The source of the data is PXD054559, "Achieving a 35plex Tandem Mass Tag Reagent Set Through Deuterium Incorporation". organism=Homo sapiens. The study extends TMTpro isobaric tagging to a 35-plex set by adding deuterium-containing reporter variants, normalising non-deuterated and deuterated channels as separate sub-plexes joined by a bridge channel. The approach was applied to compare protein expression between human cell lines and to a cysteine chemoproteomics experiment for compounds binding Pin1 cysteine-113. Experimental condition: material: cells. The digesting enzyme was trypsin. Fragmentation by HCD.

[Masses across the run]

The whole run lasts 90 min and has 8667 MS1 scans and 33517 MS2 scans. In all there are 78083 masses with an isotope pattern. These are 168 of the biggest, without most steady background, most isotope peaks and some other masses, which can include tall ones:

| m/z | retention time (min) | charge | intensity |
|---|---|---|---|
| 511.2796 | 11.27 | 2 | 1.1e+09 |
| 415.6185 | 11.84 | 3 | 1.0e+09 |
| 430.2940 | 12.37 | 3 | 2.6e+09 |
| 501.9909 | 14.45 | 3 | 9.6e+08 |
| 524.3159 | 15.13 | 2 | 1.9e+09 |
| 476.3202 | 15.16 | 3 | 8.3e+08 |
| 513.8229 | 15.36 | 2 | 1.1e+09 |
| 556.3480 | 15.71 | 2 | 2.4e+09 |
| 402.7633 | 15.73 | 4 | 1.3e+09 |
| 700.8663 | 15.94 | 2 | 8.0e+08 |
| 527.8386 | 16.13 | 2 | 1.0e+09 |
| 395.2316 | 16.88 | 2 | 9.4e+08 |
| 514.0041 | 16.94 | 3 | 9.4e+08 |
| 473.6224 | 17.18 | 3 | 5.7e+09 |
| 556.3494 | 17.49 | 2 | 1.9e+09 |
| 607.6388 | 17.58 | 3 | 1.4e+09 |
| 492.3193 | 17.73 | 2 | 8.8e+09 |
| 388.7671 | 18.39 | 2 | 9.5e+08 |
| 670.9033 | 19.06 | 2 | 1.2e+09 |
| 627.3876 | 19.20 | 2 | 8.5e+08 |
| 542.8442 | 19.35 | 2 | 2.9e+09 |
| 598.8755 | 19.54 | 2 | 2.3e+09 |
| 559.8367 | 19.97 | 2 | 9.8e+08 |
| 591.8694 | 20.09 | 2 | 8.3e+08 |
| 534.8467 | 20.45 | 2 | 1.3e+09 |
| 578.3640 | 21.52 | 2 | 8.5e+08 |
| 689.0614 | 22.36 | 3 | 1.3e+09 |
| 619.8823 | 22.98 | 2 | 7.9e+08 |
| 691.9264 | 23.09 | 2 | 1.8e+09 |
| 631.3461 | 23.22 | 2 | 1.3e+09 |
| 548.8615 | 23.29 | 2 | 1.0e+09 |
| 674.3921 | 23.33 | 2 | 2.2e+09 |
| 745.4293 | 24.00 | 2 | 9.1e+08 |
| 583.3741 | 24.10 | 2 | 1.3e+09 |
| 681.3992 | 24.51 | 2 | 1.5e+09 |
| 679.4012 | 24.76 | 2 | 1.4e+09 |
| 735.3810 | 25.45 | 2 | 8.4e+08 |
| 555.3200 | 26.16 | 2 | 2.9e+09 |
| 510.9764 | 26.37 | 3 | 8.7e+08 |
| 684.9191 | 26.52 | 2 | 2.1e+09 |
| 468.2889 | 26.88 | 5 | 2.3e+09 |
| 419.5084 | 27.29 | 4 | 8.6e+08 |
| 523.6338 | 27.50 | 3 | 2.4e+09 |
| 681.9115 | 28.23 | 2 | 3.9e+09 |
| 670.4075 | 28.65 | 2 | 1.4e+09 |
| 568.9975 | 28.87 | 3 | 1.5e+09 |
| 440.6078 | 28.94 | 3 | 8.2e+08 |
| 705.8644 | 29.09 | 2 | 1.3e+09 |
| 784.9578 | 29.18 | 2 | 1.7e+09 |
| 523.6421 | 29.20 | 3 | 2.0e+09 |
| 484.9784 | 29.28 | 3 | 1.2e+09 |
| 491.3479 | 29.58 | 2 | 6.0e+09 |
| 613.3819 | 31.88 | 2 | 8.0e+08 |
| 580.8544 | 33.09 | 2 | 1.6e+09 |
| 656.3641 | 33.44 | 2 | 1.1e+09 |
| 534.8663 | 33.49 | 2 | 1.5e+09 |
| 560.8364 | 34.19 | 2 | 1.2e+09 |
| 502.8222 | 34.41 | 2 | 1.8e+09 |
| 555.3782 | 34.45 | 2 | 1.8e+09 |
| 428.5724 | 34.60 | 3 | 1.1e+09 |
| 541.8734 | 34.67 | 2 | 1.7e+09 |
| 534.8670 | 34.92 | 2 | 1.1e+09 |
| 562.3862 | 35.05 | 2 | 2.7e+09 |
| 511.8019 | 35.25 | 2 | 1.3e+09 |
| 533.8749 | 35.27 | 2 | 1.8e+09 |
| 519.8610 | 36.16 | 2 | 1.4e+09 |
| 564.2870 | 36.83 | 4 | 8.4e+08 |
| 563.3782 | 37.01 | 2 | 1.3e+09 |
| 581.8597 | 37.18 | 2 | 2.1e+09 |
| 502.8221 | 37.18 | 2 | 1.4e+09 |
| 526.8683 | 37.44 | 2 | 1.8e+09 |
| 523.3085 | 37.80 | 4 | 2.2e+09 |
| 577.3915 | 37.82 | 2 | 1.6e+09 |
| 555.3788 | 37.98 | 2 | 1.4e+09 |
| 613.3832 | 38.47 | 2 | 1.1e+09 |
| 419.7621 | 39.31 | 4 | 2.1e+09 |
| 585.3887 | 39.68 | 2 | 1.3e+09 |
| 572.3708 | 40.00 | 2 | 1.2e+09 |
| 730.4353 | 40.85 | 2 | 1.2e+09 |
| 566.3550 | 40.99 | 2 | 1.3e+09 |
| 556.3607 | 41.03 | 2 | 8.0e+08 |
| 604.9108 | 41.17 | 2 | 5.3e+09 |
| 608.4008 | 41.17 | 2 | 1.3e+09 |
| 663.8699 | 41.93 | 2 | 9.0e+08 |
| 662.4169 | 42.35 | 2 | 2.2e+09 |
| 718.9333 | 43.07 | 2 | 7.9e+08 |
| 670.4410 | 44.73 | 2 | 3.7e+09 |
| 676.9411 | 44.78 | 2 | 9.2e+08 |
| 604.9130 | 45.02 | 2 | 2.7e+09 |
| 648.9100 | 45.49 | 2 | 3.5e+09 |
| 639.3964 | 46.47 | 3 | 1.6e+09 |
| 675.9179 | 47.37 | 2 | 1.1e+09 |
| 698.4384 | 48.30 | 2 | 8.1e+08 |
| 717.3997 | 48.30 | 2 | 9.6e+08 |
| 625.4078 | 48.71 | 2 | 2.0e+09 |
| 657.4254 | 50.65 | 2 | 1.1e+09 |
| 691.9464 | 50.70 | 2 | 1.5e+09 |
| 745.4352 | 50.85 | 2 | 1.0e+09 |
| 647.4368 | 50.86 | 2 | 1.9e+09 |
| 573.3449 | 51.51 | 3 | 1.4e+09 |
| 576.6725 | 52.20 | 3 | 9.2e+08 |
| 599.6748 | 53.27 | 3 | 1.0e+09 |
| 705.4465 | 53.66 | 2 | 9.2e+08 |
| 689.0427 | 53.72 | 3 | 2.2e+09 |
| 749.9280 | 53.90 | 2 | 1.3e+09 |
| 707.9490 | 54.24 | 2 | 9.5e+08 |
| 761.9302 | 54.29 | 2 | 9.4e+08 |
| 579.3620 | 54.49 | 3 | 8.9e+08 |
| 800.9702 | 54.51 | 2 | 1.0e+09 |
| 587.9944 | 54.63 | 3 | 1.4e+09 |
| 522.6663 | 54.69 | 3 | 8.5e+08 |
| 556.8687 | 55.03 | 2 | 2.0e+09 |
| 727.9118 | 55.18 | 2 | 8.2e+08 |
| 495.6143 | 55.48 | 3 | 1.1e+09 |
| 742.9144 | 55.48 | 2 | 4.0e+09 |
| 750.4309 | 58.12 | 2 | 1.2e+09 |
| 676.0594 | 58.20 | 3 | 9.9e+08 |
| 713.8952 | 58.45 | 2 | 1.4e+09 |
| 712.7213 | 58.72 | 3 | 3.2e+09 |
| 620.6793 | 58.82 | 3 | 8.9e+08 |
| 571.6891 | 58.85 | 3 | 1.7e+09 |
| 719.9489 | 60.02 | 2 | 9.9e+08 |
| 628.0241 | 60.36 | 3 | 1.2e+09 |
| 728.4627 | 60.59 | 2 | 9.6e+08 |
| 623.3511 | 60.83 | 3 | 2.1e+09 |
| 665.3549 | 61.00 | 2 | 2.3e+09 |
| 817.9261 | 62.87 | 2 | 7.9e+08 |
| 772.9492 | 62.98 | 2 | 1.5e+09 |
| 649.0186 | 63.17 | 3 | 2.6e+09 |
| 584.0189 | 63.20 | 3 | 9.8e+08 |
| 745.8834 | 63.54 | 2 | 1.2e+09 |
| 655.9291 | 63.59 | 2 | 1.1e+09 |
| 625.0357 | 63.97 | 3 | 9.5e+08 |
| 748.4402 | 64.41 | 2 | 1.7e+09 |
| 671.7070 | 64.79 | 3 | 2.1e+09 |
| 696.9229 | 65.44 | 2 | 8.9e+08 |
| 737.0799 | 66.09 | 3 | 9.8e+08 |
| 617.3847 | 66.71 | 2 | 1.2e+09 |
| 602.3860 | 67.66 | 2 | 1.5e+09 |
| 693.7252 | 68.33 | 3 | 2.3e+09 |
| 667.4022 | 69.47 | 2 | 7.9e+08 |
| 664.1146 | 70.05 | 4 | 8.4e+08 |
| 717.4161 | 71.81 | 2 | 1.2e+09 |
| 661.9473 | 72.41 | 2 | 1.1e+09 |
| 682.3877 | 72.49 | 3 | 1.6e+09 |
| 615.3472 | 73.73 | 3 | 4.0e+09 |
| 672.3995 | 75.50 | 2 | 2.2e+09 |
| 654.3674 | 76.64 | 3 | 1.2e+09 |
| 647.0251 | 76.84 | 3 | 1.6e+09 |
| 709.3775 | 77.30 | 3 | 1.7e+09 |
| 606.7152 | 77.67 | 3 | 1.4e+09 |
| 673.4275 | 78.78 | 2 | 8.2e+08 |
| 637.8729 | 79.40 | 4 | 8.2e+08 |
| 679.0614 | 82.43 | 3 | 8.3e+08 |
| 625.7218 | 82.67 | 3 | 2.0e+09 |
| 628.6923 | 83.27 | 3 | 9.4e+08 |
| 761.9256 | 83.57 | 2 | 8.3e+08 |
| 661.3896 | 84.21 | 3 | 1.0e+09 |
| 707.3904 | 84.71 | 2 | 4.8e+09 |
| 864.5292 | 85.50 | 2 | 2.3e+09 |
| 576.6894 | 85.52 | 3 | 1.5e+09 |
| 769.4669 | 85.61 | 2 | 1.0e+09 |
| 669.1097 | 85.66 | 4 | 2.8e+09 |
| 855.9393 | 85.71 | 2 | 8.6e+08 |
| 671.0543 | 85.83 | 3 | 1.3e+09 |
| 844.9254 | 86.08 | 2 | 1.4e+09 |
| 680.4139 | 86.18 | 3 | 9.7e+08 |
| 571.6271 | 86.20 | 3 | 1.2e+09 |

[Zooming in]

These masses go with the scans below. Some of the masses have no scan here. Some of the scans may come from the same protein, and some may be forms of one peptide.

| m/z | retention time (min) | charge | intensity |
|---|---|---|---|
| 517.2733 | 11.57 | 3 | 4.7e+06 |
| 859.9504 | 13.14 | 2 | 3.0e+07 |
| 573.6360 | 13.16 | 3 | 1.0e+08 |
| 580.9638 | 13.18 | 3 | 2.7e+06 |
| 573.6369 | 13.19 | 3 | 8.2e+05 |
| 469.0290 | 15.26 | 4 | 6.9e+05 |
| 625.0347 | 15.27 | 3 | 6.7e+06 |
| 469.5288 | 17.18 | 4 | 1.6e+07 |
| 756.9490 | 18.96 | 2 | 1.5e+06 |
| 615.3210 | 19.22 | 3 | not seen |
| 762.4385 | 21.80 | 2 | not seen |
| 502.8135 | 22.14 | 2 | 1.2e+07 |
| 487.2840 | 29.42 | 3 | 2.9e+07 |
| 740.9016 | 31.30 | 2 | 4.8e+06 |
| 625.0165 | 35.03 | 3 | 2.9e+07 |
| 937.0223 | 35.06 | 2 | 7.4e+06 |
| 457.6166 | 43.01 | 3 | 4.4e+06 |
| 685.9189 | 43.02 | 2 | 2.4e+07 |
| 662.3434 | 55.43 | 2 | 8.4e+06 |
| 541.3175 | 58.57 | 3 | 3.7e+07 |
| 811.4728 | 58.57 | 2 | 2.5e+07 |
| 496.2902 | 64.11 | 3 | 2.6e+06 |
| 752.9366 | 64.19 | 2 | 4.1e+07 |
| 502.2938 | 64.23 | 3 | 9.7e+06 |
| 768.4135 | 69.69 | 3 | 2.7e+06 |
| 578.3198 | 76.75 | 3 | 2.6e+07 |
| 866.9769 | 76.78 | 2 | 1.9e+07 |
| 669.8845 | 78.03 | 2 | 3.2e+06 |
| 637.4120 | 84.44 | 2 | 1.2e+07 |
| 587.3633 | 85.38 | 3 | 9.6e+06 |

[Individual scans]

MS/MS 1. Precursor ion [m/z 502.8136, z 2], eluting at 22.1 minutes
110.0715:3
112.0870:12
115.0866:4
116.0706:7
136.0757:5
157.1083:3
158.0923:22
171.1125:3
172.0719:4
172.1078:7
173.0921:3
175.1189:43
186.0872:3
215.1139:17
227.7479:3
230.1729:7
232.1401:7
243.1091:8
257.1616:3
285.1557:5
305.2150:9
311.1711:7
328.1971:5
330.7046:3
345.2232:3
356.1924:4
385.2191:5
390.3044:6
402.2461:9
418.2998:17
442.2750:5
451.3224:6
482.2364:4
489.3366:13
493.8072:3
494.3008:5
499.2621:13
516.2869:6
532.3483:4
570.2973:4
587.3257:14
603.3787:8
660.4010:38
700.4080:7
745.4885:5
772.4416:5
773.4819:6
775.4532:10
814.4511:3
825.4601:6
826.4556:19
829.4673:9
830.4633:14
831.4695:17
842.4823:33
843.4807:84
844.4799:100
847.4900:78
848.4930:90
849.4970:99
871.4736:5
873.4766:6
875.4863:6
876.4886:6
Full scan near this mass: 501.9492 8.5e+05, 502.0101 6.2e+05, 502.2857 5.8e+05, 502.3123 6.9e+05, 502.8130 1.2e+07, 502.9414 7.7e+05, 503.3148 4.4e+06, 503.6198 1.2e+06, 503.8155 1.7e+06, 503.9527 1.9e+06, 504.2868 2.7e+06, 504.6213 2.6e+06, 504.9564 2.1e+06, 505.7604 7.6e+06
Possible peptides:
1. (tmtpro)-LANGLGR (prob. 99%)
Fragment ions: y(1)+ = 175.1189 | y(2)+ = 232.1401 | y(3)+ = 345.2232 | y(4)+ = 402.2461 | y(5)+ = 516.2869 | y(6)+ = 587.3257 | b(1)+ = 418.2998 | b(2)+ = 489.3366 | b(3)+ = 603.3787 | b(4)+ = 660.4010 | b(5)+ = 773.4819 | y(1)-H2O+ = 157.1083 | y(1)-NH3+ = 158.0923 | y(2)-NH3+ = 215.1139 | y(3)-NH3+ = 328.1971 | y(4)-NH3+ = 385.2191 | y(5)-NH3+ = 499.2621 | y(6)-NH3+ = 570.2973 | a(1)+ = 390.3044 | a(5)+ = 745.4885 | parent-H2O++ = 493.8072 | parent-NH3++ = 494.3008 | ANG internal = 243.1091 | NGL internal = 285.1557 | ANGL internal = 356.1924 | immonium R-NH3 = 112.0870 | whole tag = 305.2150

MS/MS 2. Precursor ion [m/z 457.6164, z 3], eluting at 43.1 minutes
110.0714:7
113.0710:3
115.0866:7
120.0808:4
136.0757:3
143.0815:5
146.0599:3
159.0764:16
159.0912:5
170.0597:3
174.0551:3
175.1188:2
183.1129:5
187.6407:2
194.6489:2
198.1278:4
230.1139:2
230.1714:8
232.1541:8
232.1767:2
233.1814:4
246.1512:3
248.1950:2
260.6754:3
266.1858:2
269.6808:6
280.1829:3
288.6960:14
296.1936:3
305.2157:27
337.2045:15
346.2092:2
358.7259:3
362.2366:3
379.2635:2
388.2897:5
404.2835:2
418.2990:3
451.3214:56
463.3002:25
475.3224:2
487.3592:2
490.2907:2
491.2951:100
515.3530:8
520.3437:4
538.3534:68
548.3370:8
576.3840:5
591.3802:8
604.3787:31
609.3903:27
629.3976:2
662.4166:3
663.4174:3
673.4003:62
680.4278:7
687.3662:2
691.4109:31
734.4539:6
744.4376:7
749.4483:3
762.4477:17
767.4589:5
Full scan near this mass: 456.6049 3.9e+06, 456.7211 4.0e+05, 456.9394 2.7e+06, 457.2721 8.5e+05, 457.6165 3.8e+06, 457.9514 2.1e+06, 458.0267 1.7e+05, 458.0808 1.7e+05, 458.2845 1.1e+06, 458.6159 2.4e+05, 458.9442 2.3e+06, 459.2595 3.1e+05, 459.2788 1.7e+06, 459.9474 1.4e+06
Possible peptides:
1. (tmtpro)-WISAASK(tmtpro) (prob. 99%)
Fragment ions: y(1)+ = 451.3214 | y(2)+ = 538.3534 | y(2)++ = 269.6808 | y(3)+ = 609.3903 | y(4)+ = 680.4278 | y(5)+ = 767.4589 | b(1)+ = 491.2951 | b(2)+ = 604.3787 | b(3)+ = 691.4109 | b(4)+ = 762.4477 | y(2)-H2O+ = 520.3437 | y(2)-H2O++ = 260.6754 | y(3)-H2O+ = 591.3802 | y(3)-H2O++ = 296.1936 | y(4)-H2O+ = 662.4166 | y(5)-H2O+ = 749.4483 | b(3)-H2O+ = 673.4003 | b(4)-H2O+ = 744.4376 | a(1)+ = 463.3002 | a(2)+ = 576.3840 | a(3)+ = 663.4174 | a(4)+ = 734.4539 | AA-CO internal = 115.0866 | AA internal = 143.0815 | SA internal = 159.0764 | SAA internal = 230.1139 | immonium W = 159.0912 | whole tag = 305.2157

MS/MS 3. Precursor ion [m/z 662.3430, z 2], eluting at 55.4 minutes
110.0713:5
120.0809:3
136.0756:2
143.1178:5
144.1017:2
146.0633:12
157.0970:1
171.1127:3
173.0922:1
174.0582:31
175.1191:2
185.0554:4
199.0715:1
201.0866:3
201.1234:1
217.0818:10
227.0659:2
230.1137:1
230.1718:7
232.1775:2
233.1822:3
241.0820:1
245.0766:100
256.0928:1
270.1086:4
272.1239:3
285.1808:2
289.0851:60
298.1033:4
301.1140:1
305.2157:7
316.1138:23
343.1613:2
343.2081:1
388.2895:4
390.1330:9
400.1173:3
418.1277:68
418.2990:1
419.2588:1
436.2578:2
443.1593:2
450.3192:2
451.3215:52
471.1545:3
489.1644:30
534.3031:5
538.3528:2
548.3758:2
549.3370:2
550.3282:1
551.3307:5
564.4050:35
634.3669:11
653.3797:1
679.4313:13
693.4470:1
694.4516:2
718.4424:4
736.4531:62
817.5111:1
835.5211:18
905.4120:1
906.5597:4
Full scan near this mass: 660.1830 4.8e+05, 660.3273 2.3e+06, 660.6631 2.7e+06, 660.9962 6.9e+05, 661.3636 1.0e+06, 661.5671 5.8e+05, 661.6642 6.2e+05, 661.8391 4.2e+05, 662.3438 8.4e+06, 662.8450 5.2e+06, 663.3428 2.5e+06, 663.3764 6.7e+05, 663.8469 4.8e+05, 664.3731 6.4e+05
Possible peptides:
1. (ac)-MDEAVGDLK(tmtpro) (prob. 99%)
Fragment ions: y(1)+ = 451.3215 | y(2)+ = 564.4050 | y(3)+ = 679.4313 | y(4)+ = 736.4531 | y(5)+ = 835.5211 | y(6)+ = 906.5597 | b(1)+ = 174.0582 | b(2)+ = 289.0851 | b(3)+ = 418.1277 | b(4)+ = 489.1644 | y(4)-H2O+ = 718.4424 | y(5)-H2O+ = 817.5111 | b(3)-H2O+ = 400.1173 | b(4)-H2O+ = 471.1545 | a(1)+ = 146.0633 | a(3)+ = 390.1330 | AV-CO internal = 143.1178 | VG internal = 157.0970 | AV internal = 171.1127 | EA-CO internal = 173.0922 | EA internal = 201.0866 | DE-CO internal = 217.0818 | DE-H2O internal = 227.0659 | DE internal = 245.0766 | VGD internal = 272.1239 | DEA-H2O internal = 298.1033 | DEA internal = 316.1138 | AVGD internal = 343.1613 | whole tag = 305.2157

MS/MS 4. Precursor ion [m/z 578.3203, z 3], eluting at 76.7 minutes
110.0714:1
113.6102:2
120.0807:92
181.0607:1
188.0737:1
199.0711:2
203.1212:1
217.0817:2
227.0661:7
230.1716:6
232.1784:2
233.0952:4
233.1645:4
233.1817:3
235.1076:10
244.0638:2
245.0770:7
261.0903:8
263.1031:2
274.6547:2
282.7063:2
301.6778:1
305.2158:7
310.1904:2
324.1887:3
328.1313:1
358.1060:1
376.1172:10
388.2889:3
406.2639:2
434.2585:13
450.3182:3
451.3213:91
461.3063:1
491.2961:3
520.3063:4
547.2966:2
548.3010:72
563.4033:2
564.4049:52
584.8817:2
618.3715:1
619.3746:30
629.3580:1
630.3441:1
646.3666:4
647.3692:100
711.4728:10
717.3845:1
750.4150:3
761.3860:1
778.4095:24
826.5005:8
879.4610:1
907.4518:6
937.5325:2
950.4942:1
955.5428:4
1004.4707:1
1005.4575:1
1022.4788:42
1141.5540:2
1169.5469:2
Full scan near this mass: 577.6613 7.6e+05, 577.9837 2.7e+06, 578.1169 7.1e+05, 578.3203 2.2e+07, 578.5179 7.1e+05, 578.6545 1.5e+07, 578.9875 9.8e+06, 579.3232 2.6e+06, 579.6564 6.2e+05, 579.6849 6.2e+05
Possible peptides:
1. (tmtpro)-ENVMEDFLK(tmtpro) (prob. 99%)
Fragment ions: y(1)+ = 451.3213 | y(2)+ = 564.4049 | y(2)++ = 282.7063 | y(3)+ = 711.4728 | y(4)+ = 826.5005 | y(5)+ = 955.5428 | b(1)+ = 434.2585 | b(2)+ = 548.3010 | b(3)+ = 647.3692 | b(4)+ = 778.4095 | b(5)+ = 907.4518 | b(6)+ = 1022.4788 | b(7)+ = 1169.5469 | y(5)-H2O+ = 937.5325 | b(3)-H2O+ = 629.3580 | b(3)-NH3+ = 630.3441 | b(4)-NH3+ = 761.3860 | b(6)-H2O+ = 1004.4707 | b(6)-NH3+ = 1005.4575 | a(1)+ = 406.2639 | a(2)+ = 520.3063 | a(3)+ = 619.3746 | a(4)+ = 750.4150 | a(5)+ = 879.4610 | a(7)+ = 1141.5540 | ED-CO internal = 217.0817 | ED-H2O internal = 227.0661 | ME-CO internal = 233.0952 | DF-CO internal = 235.1076 | ED internal = 245.0770 | ME internal = 261.0903 | DF internal = 263.1031 | MED-H2O internal = 358.1060 | MED internal = 376.1172 | immonium F = 120.0807 | whole tag = 305.2158

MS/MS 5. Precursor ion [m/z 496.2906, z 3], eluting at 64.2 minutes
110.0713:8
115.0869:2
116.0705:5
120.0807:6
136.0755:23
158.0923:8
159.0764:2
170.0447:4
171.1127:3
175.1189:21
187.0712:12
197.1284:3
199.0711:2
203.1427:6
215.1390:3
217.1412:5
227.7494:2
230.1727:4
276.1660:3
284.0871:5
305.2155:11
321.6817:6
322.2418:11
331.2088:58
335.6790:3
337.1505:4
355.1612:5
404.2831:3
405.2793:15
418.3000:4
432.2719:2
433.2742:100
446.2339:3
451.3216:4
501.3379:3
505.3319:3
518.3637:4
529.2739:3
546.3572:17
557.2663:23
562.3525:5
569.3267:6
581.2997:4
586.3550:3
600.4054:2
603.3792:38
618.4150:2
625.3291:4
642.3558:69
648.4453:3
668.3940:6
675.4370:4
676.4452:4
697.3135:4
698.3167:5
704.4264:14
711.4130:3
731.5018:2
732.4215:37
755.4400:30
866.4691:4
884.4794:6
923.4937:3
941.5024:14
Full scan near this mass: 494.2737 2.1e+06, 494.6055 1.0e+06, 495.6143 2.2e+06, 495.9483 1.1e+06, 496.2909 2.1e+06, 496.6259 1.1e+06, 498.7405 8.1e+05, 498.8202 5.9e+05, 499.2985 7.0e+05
Possible peptides:
1. (tmtpro)-QLGELLT(-h2o)DGVR (prob. 85%)
Fragment ions: y(1)+ = 175.1189 | y(3)+ = 331.2088 | y(4)+ = 446.2339 | y(5)+ = 529.2739 | y(6)+ = 642.3558 | y(6)++ = 321.6817 | y(7)+ = 755.4400 | y(8)+ = 884.4794 | y(9)+ = 941.5024 | b(1)+ = 433.2742 | b(2)+ = 546.3572 | b(3)+ = 603.3792 | b(4)+ = 732.4215 | y(1)-NH3+ = 158.0923 | y(6)-NH3+ = 625.3291 | y(8)-H2O+ = 866.4691 | y(9)-H2O+ = 923.4937 | b(3)-NH3+ = 586.3550 | a(1)+ = 405.2793 | a(2)+ = 518.3637 | a(4)+ = 704.4264 | GE-CO internal = 159.0764 | LG internal = 171.1127 | GE internal = 187.0712 | LT(-h2o) internal = 197.1284 | T(-h2o)D internal = 199.0711 | T(-h2o)DGV internal = 355.1612 | whole tag = 305.2155

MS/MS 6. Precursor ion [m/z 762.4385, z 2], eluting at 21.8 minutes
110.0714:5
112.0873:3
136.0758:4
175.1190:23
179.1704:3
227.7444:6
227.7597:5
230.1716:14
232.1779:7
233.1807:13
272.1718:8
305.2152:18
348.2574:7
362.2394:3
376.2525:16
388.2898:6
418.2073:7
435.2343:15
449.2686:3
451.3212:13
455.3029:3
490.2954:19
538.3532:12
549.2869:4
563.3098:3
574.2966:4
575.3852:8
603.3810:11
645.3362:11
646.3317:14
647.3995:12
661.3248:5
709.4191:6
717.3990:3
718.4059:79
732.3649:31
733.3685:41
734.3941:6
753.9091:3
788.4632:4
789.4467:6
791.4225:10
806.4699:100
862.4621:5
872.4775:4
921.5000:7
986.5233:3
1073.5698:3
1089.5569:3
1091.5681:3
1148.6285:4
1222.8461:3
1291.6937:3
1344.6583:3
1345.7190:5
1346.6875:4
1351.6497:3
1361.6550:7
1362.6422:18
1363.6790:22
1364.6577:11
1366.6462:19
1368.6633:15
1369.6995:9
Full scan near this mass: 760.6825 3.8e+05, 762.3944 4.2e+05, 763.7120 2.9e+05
Possible peptides:
1. (tmtpro)-ANLDPGNSK(tmtpro) (prob. 99%)
Fragment ions: y(1)+ = 451.3212 | y(2)+ = 538.3532 | y(4)+ = 709.4191 | y(5)+ = 806.4699 | y(6)+ = 921.5000 | y(8)+ = 1148.6285 | b(1)+ = 376.2525 | b(2)+ = 490.2954 | b(3)+ = 603.3810 | b(4)+ = 718.4059 | b(6)+ = 872.4775 | b(7)+ = 986.5233 | y(5)-H2O+ = 788.4632 | y(5)-NH3+ = 789.4467 | a(1)+ = 348.2574 | a(3)+ = 575.3852 | whole tag = 305.2152

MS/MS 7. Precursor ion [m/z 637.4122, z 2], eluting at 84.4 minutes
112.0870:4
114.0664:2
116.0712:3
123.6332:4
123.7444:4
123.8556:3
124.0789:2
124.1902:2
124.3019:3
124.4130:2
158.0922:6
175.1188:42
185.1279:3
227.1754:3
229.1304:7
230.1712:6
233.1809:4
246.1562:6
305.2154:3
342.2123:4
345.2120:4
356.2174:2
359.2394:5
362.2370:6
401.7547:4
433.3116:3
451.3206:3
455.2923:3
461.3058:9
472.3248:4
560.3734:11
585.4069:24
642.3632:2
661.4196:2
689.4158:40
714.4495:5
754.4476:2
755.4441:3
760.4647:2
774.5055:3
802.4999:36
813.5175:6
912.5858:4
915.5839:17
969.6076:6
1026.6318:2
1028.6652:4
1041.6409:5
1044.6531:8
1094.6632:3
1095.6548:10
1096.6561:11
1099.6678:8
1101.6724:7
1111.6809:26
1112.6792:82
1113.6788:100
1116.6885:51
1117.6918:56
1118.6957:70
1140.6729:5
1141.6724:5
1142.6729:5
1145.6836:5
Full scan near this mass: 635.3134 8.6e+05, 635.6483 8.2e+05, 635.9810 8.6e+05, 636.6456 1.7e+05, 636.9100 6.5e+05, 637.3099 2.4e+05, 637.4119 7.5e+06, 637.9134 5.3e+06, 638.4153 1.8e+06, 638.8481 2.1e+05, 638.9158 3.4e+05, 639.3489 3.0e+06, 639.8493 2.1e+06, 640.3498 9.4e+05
Possible peptides:
1. (tmtpro)-GVVELLLAR (prob. 99%)
Fragment ions: y(1)+ = 175.1188 | y(2)+ = 246.1562 | y(3)+ = 359.2394 | y(4)+ = 472.3248 | y(5)+ = 585.4069 | y(6)+ = 714.4495 | y(7)+ = 813.5175 | y(8)+ = 912.5858 | b(1)+ = 362.2370 | b(2)+ = 461.3058 | b(3)+ = 560.3734 | b(4)+ = 689.4158 | b(5)+ = 802.4999 | b(6)+ = 915.5839 | b(7)+ = 1028.6652 | y(1)-NH3+ = 158.0922 | y(2)-NH3+ = 229.1304 | y(3)-NH3+ = 342.2123 | y(4)-NH3+ = 455.2923 | a(2)+ = 433.3116 | a(4)+ = 661.4196 | a(5)+ = 774.5055 | ELL internal = 356.2174 | immonium R-NH3 = 112.0870 | whole tag = 305.2154

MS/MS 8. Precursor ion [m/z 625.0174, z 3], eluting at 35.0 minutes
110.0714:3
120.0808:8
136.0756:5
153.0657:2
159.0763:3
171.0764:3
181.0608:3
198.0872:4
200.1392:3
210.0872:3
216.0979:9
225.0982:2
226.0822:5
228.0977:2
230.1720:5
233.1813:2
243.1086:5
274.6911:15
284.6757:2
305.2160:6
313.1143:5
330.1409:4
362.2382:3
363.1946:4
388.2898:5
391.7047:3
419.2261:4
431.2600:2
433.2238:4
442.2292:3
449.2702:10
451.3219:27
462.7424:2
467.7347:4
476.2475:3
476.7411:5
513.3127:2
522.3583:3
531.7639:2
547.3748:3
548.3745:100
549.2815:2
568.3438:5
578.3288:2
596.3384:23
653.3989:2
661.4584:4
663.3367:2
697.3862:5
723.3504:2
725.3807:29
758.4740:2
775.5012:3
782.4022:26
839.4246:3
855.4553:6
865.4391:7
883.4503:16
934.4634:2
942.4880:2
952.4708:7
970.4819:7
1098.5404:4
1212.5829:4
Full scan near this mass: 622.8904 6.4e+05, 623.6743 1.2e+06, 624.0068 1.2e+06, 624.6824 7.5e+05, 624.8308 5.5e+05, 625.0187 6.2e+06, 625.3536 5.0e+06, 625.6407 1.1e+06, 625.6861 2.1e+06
Possible peptides:
1. (tmtpro)-GSFEGTSQNLPK(tmtpro) (prob. 99%)
Fragment ions: y(1)+ = 451.3219 | y(2)+ = 548.3745 | y(2)++ = 274.6911 | y(3)+ = 661.4584 | y(4)+ = 775.5012 | b(1)+ = 362.2382 | b(2)+ = 449.2702 | b(3)+ = 596.3384 | b(4)+ = 725.3807 | b(5)+ = 782.4022 | b(6)+ = 883.4503 | b(7)+ = 970.4819 | b(8)+ = 1098.5404 | b(9)+ = 1212.5829 | y(4)-NH3+ = 758.4740 | b(2)-H2O+ = 431.2600 | b(3)-H2O+ = 578.3288 | b(6)-H2O+ = 865.4391 | b(7)-H2O+ = 952.4708 | a(3)+ = 568.3438 | a(4)+ = 697.3862 | a(6)+ = 855.4553 | a(7)+ = 942.4880 | GT internal = 159.0763 | SQ-H2O internal = 198.0872 | SQ internal = 216.0979 | QN internal = 243.1086 | SQN internal = 330.1409 | immonium F = 120.0808 | whole tag = 305.2160

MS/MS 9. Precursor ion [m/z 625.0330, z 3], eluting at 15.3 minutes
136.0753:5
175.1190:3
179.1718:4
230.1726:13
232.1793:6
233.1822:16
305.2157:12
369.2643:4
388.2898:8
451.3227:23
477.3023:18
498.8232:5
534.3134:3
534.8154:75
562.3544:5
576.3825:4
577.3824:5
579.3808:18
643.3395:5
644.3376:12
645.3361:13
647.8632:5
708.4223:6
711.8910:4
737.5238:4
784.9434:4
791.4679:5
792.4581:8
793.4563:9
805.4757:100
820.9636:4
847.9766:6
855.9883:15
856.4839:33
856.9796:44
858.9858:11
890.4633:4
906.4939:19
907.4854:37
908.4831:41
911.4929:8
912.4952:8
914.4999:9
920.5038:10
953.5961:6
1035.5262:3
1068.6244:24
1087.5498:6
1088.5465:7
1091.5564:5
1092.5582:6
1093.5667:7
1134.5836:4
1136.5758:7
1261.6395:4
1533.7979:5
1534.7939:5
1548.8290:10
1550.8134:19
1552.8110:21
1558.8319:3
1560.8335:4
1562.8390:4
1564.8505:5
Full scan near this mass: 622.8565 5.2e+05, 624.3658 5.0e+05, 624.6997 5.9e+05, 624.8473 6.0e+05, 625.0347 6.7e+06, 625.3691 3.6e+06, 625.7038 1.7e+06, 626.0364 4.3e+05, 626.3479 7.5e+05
Possible peptides:
1. (tmtpro)-K(tmtpro)TDDPEQK(tmtpro) (prob. 99%)
Fragment ions: y(1)+ = 451.3227 | y(2)+ = 579.3808 | y(3)+ = 708.4223 | y(4)+ = 805.4757 | y(5)+ = 920.5038 | y(6)+ = 1035.5262 | y(7)+ = 1136.5758 | b(1)+ = 737.5238 | b(1)++ = 369.2643 | b(3)+ = 953.5961 | b(3)++ = 477.3023 | b(4)+ = 1068.6244 | b(4)++ = 534.8154 | b(6)++ = 647.8632 | b(7)++ = 711.8910 | y(2)-NH3+ = 562.3544 | whole tag = 305.2157

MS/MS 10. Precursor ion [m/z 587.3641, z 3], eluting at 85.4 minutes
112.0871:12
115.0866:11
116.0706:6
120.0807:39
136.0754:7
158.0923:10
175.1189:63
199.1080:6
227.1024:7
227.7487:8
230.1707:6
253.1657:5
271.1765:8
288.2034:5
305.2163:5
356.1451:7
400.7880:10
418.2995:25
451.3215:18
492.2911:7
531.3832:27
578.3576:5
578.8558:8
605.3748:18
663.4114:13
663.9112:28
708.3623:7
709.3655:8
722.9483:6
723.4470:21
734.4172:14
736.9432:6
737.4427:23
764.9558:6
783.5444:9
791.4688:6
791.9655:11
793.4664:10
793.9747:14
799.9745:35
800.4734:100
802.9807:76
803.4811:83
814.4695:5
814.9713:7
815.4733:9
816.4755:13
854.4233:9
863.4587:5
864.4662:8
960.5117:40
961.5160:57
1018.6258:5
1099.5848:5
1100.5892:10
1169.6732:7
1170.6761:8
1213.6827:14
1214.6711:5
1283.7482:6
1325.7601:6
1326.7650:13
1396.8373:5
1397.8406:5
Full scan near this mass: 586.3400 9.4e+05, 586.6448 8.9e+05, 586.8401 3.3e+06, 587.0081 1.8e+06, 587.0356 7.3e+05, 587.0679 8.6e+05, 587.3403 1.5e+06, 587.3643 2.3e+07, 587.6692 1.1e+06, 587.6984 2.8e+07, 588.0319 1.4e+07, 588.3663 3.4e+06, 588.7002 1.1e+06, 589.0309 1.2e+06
Possible peptides:
1. (tmtpro)-LILRPEELGFLR (prob. 99%)
Fragment ions: y(1)+ = 175.1189 | y(2)+ = 288.2034 | y(4)+ = 492.2911 | y(5)+ = 605.3748 | y(6)+ = 734.4172 | y(7)+ = 863.4587 | y(8)+ = 960.5117 | b(1)+ = 418.2995 | b(2)+ = 531.3832 | b(4)++ = 400.7880 | b(7)++ = 578.3576 | b(9)++ = 663.4114 | b(10)++ = 736.9432 | y(1)-NH3+ = 158.0923 | y(2)-NH3+ = 271.1765 | y(9)-NH3+ = 1099.5848 | y(11)-NH3+ = 1325.7601 | b(4)-NH3+ = 783.5444 | PEE internal = 356.1451 | immonium R-NH3 = 112.0871 | immonium F = 120.0807 | whole tag = 305.2163

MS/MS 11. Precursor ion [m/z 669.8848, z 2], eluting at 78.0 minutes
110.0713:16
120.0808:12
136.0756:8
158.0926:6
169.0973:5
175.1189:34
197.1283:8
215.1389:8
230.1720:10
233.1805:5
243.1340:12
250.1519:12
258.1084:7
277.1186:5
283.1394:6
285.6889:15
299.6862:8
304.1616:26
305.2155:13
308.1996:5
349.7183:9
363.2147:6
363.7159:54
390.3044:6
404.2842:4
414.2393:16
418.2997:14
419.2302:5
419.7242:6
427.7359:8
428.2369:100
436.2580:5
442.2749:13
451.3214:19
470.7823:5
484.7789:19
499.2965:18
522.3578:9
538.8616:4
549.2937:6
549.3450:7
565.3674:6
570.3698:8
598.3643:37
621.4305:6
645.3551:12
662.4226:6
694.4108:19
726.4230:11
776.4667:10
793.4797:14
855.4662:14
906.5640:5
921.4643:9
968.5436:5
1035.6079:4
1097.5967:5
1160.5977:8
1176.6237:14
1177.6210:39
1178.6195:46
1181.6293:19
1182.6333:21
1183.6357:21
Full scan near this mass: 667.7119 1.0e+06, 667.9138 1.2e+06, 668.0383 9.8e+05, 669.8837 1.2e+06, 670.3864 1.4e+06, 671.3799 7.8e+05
Possible peptides:
1. (tmtpro)-LFEVLEER (prob. 99%)
Fragment ions: y(1)+ = 175.1189 | y(2)+ = 304.1616 | y(5)+ = 645.3551 | y(7)+ = 921.4643 | b(1)+ = 418.2997 | b(2)+ = 565.3674 | b(3)+ = 694.4108 | b(4)+ = 793.4797 | b(5)+ = 906.5640 | b(6)+ = 1035.6079 | y(1)-NH3+ = 158.0926 | a(1)+ = 390.3044 | immonium F = 120.0808 | whole tag = 305.2155

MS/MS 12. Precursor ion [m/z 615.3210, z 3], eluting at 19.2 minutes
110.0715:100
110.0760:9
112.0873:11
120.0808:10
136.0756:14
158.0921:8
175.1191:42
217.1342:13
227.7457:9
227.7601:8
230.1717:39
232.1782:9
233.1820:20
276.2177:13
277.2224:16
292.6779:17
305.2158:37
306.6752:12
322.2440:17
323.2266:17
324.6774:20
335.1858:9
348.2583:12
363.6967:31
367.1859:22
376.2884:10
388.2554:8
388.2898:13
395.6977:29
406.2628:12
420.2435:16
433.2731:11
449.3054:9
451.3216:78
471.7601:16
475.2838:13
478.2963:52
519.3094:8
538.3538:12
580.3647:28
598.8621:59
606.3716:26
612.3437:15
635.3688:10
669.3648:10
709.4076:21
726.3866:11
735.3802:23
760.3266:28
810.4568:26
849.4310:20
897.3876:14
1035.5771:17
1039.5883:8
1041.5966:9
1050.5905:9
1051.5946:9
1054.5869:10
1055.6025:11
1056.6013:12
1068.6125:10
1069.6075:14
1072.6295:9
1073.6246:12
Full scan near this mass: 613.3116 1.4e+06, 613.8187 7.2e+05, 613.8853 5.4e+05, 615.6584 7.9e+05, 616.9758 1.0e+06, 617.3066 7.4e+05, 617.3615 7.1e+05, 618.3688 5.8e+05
Possible peptides:
1. (tmtpro)-M(ox)SHGGPFTEEK(tmtpro) (prob. 99%)
Fragment ions: y(1)+ = 451.3216 | y(2)+ = 580.3647 | y(3)+ = 709.4076 | y(4)+ = 810.4568 | y(6)+ = 1054.5869 | b(4)++ = 367.1859 | b(5)++ = 395.6977 | b(2)-CH4SO+ = 475.2838 | b(3)-CH4SO+ = 612.3437 | b(4)-CH4SO+ = 669.3648 | b(5)-CH4SO+ = 726.3866 | immonium H = 110.0715 | immonium F = 120.0808 | whole tag = 305.2158

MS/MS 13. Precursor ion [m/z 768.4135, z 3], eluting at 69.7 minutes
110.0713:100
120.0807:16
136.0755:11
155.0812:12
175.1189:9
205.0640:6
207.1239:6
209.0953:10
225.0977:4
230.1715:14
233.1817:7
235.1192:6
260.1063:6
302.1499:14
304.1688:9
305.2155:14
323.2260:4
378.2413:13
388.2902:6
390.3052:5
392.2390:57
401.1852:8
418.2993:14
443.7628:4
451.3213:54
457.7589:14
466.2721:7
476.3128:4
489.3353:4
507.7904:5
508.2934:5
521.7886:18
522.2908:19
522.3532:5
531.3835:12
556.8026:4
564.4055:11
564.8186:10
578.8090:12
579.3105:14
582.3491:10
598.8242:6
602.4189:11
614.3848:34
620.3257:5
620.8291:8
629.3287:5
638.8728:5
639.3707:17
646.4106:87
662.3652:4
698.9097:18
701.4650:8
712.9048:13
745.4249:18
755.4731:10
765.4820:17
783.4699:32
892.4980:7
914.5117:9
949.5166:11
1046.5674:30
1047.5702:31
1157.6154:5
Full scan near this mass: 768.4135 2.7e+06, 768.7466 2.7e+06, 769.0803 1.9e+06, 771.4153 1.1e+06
Possible peptides:
1. (tmtpro)-LLDHMQNTPGFMYK(tmtpro) (prob. 99%)
Fragment ions: y(1)+ = 451.3213 | y(2)+ = 614.3848 | y(3)+ = 745.4249 | y(4)+ = 892.4980 | y(5)+ = 949.5166 | y(6)+ = 1046.5674 | b(1)+ = 418.2993 | b(2)+ = 531.3835 | b(3)+ = 646.4106 | b(4)+ = 783.4699 | b(4)++ = 392.2390 | b(5)+ = 914.5117 | b(5)++ = 457.7589 | b(6)++ = 521.7886 | b(7)++ = 578.8090 | b(8)++ = 629.3287 | b(8)-H2O++ = 620.3257 | a(1)+ = 390.3052 | a(4)+ = 755.4731 | PG internal = 155.0812 | MQ internal = 260.1063 | PGF internal = 302.1499 | immonium H = 110.0713 | immonium F = 120.0807 | immonium Y = 136.0755 | whole tag = 305.2155 | b(6)++ 13C = 522.2908 | b(7)++ 13C = 579.3105 | y(6)+ 13C = 1047.5702

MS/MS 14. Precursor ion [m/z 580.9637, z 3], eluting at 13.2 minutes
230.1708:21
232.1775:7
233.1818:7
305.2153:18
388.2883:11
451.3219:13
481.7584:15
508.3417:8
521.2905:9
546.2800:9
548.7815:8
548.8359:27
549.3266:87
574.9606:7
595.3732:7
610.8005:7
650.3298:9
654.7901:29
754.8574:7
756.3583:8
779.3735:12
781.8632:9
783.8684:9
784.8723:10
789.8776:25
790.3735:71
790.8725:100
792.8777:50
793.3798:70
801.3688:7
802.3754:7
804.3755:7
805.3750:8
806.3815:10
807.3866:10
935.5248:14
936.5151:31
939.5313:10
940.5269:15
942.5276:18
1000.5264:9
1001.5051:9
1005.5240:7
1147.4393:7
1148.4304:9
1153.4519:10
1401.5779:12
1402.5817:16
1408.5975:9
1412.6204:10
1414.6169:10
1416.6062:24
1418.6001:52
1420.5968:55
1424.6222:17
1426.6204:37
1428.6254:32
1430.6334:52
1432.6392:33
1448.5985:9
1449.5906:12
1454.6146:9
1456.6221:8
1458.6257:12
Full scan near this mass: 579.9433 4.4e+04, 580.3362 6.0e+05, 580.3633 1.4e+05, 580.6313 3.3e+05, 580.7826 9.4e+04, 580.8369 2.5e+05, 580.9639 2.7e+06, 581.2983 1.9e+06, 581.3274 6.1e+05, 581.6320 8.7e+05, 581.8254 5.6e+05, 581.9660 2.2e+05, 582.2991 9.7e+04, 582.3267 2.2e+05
Possible peptides: no confident match

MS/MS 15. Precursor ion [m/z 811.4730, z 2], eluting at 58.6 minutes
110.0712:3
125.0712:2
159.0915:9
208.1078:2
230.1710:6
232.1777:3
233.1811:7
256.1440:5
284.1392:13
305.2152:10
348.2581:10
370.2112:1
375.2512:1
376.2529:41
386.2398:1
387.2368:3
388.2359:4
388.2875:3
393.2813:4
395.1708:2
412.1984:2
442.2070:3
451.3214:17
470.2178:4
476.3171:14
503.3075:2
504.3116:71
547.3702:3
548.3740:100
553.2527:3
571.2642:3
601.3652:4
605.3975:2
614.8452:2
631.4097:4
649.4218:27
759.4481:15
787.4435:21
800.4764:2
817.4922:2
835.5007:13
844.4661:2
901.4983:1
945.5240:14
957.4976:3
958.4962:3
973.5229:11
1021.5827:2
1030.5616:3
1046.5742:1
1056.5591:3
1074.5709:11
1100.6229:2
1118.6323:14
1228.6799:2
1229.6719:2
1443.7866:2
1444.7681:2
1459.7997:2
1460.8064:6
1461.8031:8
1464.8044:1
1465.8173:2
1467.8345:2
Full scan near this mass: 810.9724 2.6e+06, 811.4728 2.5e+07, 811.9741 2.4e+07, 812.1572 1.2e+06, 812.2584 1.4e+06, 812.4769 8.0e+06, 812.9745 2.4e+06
Possible peptides:
1. (tmtpro)-AQPWWTPK(tmtpro) (prob. 99%)
Fragment ions: y(1)+ = 451.3214 | y(2)+ = 548.3740 | y(3)+ = 649.4218 | y(4)+ = 835.5007 | y(5)+ = 1021.5827 | y(6)+ = 1118.6323 | b(1)+ = 376.2529 | b(2)+ = 504.3116 | b(3)+ = 601.3652 | b(4)+ = 787.4435 | b(5)+ = 973.5229 | b(6)+ = 1074.5709 | y(3)-H2O+ = 631.4097 | y(4)-H2O+ = 817.4922 | y(6)-H2O+ = 1100.6229 | y(7)-H2O+ = 1228.6799 | y(7)-NH3+ = 1229.6719 | y(7)-H2O++ = 614.8452 | b(6)-H2O+ = 1056.5591 | a(1)+ = 348.2581 | a(2)+ = 476.3171 | a(4)+ = 759.4481 | a(5)+ = 945.5240 | a(6)+ = 1046.5742 | PW-CO internal = 256.1440 | PW internal = 284.1392 | QPW internal = 412.1984 | PWW internal = 470.2178 | PWWT internal = 571.2642 | immonium W = 159.0915 | whole tag = 305.2152

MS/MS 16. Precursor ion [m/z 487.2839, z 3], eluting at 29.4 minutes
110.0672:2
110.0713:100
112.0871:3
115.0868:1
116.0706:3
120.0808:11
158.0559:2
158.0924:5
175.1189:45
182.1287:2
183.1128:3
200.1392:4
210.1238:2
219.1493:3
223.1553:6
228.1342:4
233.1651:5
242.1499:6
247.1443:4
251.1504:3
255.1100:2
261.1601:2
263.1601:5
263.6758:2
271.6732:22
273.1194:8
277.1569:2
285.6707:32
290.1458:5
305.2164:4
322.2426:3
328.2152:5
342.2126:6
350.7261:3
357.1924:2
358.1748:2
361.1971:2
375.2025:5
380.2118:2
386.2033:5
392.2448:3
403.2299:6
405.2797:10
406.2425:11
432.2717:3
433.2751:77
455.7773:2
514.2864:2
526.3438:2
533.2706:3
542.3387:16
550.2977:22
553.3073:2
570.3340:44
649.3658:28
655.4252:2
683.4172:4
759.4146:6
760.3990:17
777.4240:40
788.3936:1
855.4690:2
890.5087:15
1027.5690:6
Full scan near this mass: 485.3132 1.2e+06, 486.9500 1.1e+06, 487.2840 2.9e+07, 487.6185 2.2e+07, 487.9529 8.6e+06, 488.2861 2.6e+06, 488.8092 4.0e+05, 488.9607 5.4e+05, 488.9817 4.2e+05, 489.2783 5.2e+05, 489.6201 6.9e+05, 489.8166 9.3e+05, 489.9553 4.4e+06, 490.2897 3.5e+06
Possible peptides:
1. (tmtpro)-QHIQVFIDR (prob. 99%)
Fragment ions: y(1)+ = 175.1189 | y(2)+ = 290.1458 | y(3)+ = 403.2299 | y(4)+ = 550.2977 | y(5)+ = 649.3658 | y(6)+ = 777.4240 | y(7)+ = 890.5087 | y(8)+ = 1027.5690 | y(8)++ = 514.2864 | b(1)+ = 433.2751 | b(2)+ = 570.3340 | b(2)++ = 285.6707 | b(3)+ = 683.4172 | b(3)++ = 342.2126 | b(4)++ = 406.2425 | b(5)++ = 455.7773 | y(1)-NH3+ = 158.0924 | y(2)-NH3+ = 273.1194 | y(3)-NH3+ = 386.2033 | y(4)-NH3+ = 533.2706 | y(6)-H2O+ = 759.4146 | y(6)-NH3+ = 760.3990 | y(6)-H2O++ = 380.2118 | b(2)-NH3+ = 553.3073 | b(2)-NH3++ = 277.1569 | a(1)+ = 405.2797 | a(2)+ = 542.3387 | a(3)+ = 655.4252 | QV-CO internal = 200.1392 | VF-CO internal = 219.1493 | HI-CO internal = 223.1553 | QV internal = 228.1342 | FI-CO internal = 233.1651 | IQ internal = 242.1499 | VF internal = 247.1443 | HI internal = 251.1504 | FI internal = 261.1601 | QVF internal = 375.2025 | immonium H = 110.0713 | immonium R-NH3 = 112.0871 | immonium F = 120.0808 | whole tag = 305.2164

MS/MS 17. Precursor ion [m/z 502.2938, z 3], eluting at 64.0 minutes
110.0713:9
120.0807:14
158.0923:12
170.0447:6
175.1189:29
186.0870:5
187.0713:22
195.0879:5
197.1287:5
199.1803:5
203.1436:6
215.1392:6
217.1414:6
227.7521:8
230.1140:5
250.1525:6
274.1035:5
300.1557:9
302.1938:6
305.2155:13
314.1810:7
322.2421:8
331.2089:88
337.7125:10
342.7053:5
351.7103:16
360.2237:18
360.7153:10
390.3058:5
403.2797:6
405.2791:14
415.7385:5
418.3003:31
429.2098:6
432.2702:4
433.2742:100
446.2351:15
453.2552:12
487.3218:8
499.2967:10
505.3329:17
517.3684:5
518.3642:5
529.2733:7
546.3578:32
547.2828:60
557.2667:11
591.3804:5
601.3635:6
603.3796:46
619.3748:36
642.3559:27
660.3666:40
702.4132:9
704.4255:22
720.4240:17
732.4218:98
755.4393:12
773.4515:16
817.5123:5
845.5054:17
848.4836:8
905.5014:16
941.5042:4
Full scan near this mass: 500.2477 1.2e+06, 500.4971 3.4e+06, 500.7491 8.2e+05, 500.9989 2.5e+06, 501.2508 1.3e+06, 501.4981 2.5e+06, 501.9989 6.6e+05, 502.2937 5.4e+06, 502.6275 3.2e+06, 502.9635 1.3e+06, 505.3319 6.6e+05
Against scan 5, this peptide measures about 18.01 Da heavier. Shared peaks include that scan's b(1)+, b(2)+, b(3)+, b(4)+, y(1)+, y(3)+ and y(4)+. Moved by the same mass: scan 5's y(5)+ to 547.2828, y(6)+ to 660.3666, y(7)+ to 773.4515.
Possible peptides:
1. (tmtpro)-QLGELLTDGVR (prob. 99%)
Fragment ions: y(1)+ = 175.1189 | y(3)+ = 331.2089 | y(4)+ = 446.2351 | y(5)+ = 547.2828 | y(6)+ = 660.3666 | y(7)+ = 773.4515 | b(1)+ = 433.2742 | b(2)+ = 546.3578 | b(3)+ = 603.3796 | b(4)+ = 732.4218 | b(5)+ = 845.5054 | y(1)-NH3+ = 158.0923 | y(3)-NH3+ = 314.1810 | y(4)-NH3+ = 429.2098 | y(5)-H2O+ = 529.2733 | y(6)-H2O+ = 642.3559 | y(7)-H2O+ = 755.4393 | y(9)-H2O+ = 941.5042 | a(1)+ = 405.2791 | a(2)+ = 518.3642 | a(4)+ = 704.4255 | a(5)+ = 817.5123 | GE internal = 187.0713 | LT-H2O internal = 197.1287 | LT internal = 215.1392 | TDG internal = 274.1035 | LGE internal = 300.1557 | whole tag = 305.2155

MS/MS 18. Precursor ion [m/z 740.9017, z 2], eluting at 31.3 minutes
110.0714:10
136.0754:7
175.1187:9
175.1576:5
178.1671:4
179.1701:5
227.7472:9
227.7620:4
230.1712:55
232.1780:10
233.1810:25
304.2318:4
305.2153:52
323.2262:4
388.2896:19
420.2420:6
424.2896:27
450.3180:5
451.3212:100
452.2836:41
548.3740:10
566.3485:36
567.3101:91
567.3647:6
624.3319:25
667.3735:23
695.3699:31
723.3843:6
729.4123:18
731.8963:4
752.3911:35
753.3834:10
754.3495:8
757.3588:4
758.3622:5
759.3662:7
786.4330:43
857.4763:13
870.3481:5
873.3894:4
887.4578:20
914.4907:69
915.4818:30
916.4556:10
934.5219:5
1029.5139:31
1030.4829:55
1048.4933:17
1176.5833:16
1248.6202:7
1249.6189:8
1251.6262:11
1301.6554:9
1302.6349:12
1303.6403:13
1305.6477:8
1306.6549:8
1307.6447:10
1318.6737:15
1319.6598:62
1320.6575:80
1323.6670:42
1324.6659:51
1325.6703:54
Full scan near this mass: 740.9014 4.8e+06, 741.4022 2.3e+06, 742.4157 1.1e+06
Possible peptides:
1. (tmtpro)-FDGAGYDK(tmtpro) (prob. 99%)
Fragment ions: y(1)+ = 451.3212 | y(2)+ = 566.3485 | y(3)+ = 729.4123 | y(4)+ = 786.4330 | y(5)+ = 857.4763 | y(6)+ = 914.4907 | y(7)+ = 1029.5139 | b(1)+ = 452.2836 | b(2)+ = 567.3101 | b(3)+ = 624.3319 | b(4)+ = 695.3699 | b(5)+ = 752.3911 | b(7)+ = 1030.4829 | a(1)+ = 424.2896 | a(4)+ = 667.3735 | parent-H2O++ = 731.8963 | immonium Y = 136.0754 | whole tag = 305.2153

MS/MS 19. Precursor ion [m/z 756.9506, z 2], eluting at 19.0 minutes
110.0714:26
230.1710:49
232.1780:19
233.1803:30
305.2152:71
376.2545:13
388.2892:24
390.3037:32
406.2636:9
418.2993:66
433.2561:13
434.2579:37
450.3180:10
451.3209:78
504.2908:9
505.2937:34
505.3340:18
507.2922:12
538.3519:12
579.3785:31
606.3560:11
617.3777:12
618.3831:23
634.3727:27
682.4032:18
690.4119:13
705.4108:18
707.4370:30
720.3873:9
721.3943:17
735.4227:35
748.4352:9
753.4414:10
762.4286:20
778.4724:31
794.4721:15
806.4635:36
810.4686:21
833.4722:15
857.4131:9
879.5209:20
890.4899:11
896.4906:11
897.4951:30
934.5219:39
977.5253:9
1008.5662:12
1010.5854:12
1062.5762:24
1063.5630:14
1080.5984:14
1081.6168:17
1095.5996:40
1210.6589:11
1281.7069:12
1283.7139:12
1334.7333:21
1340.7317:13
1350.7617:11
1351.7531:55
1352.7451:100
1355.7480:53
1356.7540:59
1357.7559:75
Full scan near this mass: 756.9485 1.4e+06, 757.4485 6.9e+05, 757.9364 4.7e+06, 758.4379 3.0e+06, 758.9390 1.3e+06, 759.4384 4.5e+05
Possible peptides:
1. (tmtpro)-ISETAQQK(tmtpro) (prob. 99%)
Fragment ions: y(1)+ = 451.3209 | y(2)+ = 579.3785 | y(3)+ = 707.4370 | y(4)+ = 778.4724 | y(5)+ = 879.5209 | y(6)+ = 1008.5662 | y(7)+ = 1095.5996 | b(1)+ = 418.2993 | b(2)+ = 505.3340 | b(3)+ = 634.3727 | b(4)+ = 735.4227 | b(5)+ = 806.4635 | b(6)+ = 934.5219 | b(7)+ = 1062.5762 | y(3)-NH3+ = 690.4119 | a(1)+ = 390.3037 | parent-NH3++ = 748.4352 | whole tag = 305.2152

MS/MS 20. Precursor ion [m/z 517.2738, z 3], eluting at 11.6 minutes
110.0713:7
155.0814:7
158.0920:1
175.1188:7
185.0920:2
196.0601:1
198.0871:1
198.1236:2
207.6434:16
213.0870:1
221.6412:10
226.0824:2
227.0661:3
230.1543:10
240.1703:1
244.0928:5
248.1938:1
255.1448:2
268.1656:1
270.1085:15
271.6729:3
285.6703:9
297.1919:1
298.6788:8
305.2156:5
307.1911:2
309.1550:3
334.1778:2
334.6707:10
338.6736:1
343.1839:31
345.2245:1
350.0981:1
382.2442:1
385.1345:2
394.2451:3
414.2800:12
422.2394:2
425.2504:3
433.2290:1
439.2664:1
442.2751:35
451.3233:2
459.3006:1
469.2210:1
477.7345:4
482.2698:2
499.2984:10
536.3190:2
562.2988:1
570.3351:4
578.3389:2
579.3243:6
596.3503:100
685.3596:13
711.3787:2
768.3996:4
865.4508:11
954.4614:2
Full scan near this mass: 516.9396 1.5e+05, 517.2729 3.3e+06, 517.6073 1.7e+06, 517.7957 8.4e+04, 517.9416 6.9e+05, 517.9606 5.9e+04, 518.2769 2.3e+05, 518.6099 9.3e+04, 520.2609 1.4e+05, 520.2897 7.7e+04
Possible peptides:
1. (tmtpro)-HQDPGDPGPGIR (prob. 99%)
Fragment ions: y(1)+ = 175.1188 | y(3)+ = 345.2245 | y(5)+ = 499.2984 | y(6)+ = 596.3503 | y(6)++ = 298.6788 | y(7)+ = 711.3787 | y(8)+ = 768.3996 | y(9)+ = 865.4508 | y(9)++ = 433.2290 | b(1)+ = 442.2751 | b(1)++ = 221.6412 | b(2)+ = 570.3351 | b(2)++ = 285.6703 | b(3)+ = 685.3596 | b(3)++ = 343.1839 | b(6)+ = 954.4614 | b(6)++ = 477.7345 | y(1)-NH3+ = 158.0920 | y(4)-NH3+ = 425.2504 | y(5)-NH3+ = 482.2698 | y(6)-NH3+ = 579.3243 | b(3)-H2O++ = 334.1778 | b(3)-NH3++ = 334.6707 | b(6)-NH3++ = 469.2210 | a(1)+ = 414.2800 | PG internal = 155.0814 | DP-CO internal = 185.0920 | DP internal = 213.0870 | QD internal = 244.0928 | PGI internal = 268.1656 | DPG internal = 270.1085 | PGPG internal = 309.1550 | DPGD internal = 385.1345 | PGPGI internal = 422.2394 | immonium H = 110.0713 | whole tag = 305.2156

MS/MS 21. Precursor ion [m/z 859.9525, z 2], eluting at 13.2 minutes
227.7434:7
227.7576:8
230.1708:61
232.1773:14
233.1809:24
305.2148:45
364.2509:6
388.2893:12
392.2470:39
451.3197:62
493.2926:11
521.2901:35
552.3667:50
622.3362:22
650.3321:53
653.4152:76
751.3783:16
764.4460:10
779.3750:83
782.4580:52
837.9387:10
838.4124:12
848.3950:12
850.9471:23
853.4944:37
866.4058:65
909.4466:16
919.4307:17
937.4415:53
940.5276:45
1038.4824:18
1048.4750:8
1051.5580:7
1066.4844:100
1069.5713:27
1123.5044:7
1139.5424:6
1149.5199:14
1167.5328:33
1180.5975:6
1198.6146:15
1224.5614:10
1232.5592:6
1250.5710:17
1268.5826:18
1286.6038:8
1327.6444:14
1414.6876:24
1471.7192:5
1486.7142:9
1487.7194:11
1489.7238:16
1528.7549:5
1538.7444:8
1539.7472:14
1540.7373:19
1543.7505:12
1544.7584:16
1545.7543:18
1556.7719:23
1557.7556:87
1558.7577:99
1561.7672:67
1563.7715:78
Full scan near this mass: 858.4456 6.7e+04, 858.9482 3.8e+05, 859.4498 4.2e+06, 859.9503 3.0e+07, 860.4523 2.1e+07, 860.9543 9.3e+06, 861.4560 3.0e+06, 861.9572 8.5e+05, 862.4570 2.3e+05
Possible peptides:
1. (tmtpro)-SEEESAETTK(tmtpro) (prob. 99%)
Fragment ions: y(1)+ = 451.3197 | y(2)+ = 552.3667 | y(3)+ = 653.4152 | y(4)+ = 782.4580 | y(5)+ = 853.4944 | y(6)+ = 940.5276 | y(7)+ = 1069.5713 | y(8)+ = 1198.6146 | y(9)+ = 1327.6444 | b(1)+ = 392.2470 | b(2)+ = 521.2901 | b(3)+ = 650.3321 | b(4)+ = 779.3750 | b(5)+ = 866.4058 | b(6)+ = 937.4415 | b(7)+ = 1066.4844 | b(8)+ = 1167.5328 | b(9)+ = 1268.5826 | y(4)-H2O+ = 764.4460 | y(7)-H2O+ = 1051.5580 | y(8)-H2O+ = 1180.5975 | b(5)-H2O+ = 848.3950 | b(6)-H2O+ = 919.4307 | b(7)-H2O+ = 1048.4750 | b(8)-H2O+ = 1149.5199 | b(9)-H2O+ = 1250.5710 | a(1)+ = 364.2509 | a(2)+ = 493.2926 | a(3)+ = 622.3362 | a(4)+ = 751.3783 | a(5)+ = 838.4124 | a(6)+ = 909.4466 | a(8)+ = 1139.5424 | parent-H2O++ = 850.9471 | whole tag = 305.2148

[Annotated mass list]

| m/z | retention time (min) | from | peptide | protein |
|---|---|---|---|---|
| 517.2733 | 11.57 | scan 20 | (tmtpro)-HQDPGDPGPGIR | SMG8 |
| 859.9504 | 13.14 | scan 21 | (tmtpro)-SEEESAETTK(tmtpro) | DDX18 |
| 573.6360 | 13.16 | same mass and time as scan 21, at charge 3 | (tmtpro)-SEEESAETTK(tmtpro) | DDX18 |
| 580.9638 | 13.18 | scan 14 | unknown | - |
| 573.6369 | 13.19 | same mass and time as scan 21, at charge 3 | (tmtpro)-SEEESAETTK(tmtpro) | DDX18 |
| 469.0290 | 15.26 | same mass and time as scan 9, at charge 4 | (tmtpro)-K(tmtpro)TDDPEQK(tmtpro) | ASPH |
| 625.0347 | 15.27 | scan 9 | (tmtpro)-K(tmtpro)TDDPEQK(tmtpro) | ASPH |
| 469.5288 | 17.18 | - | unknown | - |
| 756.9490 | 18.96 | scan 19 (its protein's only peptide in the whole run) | (tmtpro)-ISETAQQK(tmtpro) | TAF4 (rests on one peptide) |
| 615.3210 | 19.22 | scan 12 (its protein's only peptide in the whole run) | (tmtpro)-M(ox)SHGGPFTEEK(tmtpro) | SLC15A4 (rests on one peptide) |
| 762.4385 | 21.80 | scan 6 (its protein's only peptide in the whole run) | (tmtpro)-ANLDPGNSK(tmtpro) | FAM83B (rests on one peptide) |
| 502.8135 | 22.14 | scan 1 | (tmtpro)-LANGLGR | IRF2BP1 |
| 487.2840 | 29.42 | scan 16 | (tmtpro)-QHIQVFIDR | ABCF3 |
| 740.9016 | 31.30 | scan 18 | (tmtpro)-FDGAGYDK(tmtpro) | KATNAL1 |
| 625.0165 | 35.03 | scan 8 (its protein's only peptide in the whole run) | (tmtpro)-GSFEGTSQNLPK(tmtpro) | ZCCHC9 (rests on one peptide) |
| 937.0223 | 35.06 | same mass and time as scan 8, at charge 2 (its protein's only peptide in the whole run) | (tmtpro)-GSFEGTSQNLPK(tmtpro) | ZCCHC9 (rests on one peptide) |
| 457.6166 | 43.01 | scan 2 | (tmtpro)-WISAASK(tmtpro) | SMG8 |
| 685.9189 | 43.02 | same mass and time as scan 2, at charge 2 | (tmtpro)-WISAASK(tmtpro) | SMG8 |
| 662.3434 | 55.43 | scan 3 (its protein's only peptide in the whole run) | (ac)-MDEAVGDLK(tmtpro) | TRIP13 (rests on one peptide) |
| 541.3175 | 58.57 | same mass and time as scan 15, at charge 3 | (tmtpro)-AQPWWTPK(tmtpro) | ASPH |
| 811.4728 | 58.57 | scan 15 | (tmtpro)-AQPWWTPK(tmtpro) | ASPH |
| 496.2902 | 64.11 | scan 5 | (tmtpro)-QLGELLT(-h2o)DGVR | IRF2BP1 |
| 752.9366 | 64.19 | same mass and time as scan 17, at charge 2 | (tmtpro)-QLGELLTDGVR | IRF2BP1 |
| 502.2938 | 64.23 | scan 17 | (tmtpro)-QLGELLTDGVR | IRF2BP1 |
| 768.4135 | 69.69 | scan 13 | (tmtpro)-LLDHMQNTPGFMYK(tmtpro) | DDX18 |
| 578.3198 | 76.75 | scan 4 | (tmtpro)-ENVMEDFLK(tmtpro) | PFKFB2 (or a close relative) |
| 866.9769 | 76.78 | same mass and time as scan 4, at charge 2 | (tmtpro)-ENVMEDFLK(tmtpro) | PFKFB2 (or a close relative) |
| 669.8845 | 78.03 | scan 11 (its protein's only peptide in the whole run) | (tmtpro)-LFEVLEER | TRIM36 (rests on one peptide) |
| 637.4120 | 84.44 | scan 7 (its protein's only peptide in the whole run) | (tmtpro)-GVVELLLAR | RIPK4 (rests on one peptide) |
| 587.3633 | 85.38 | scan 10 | (tmtpro)-LILRPEELGFLR | DDX18 |

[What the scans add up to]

- Scans 1, 5 and 17: 2 peptides of Interferon regulatory factor 2-binding protein 1 (IRF2BP1, Q8IU81). These scans cover residues 136-142 and 329-339 of its 584 residues.
- Scans 2 and 20: 2 peptides of Nonsense-mediated mRNA decay factor SMG8 (SMG8, Q8ND04). These scans cover residues 82-93 and 448-454 of its 991 residues.
- Scans 9 and 15: 2 peptides of Aspartyl/asparaginyl beta-hydroxylase (ASPH, Q12797). These scans cover residues 316-323 and 572-579 of its 758 residues.
- Scans 10, 13 and 21: 3 peptides of ATP-dependent RNA helicase DDX18 (DDX18, Q9NVP1). These scans cover residues 136-145, 312-325 and 528-539 of its 670 residues.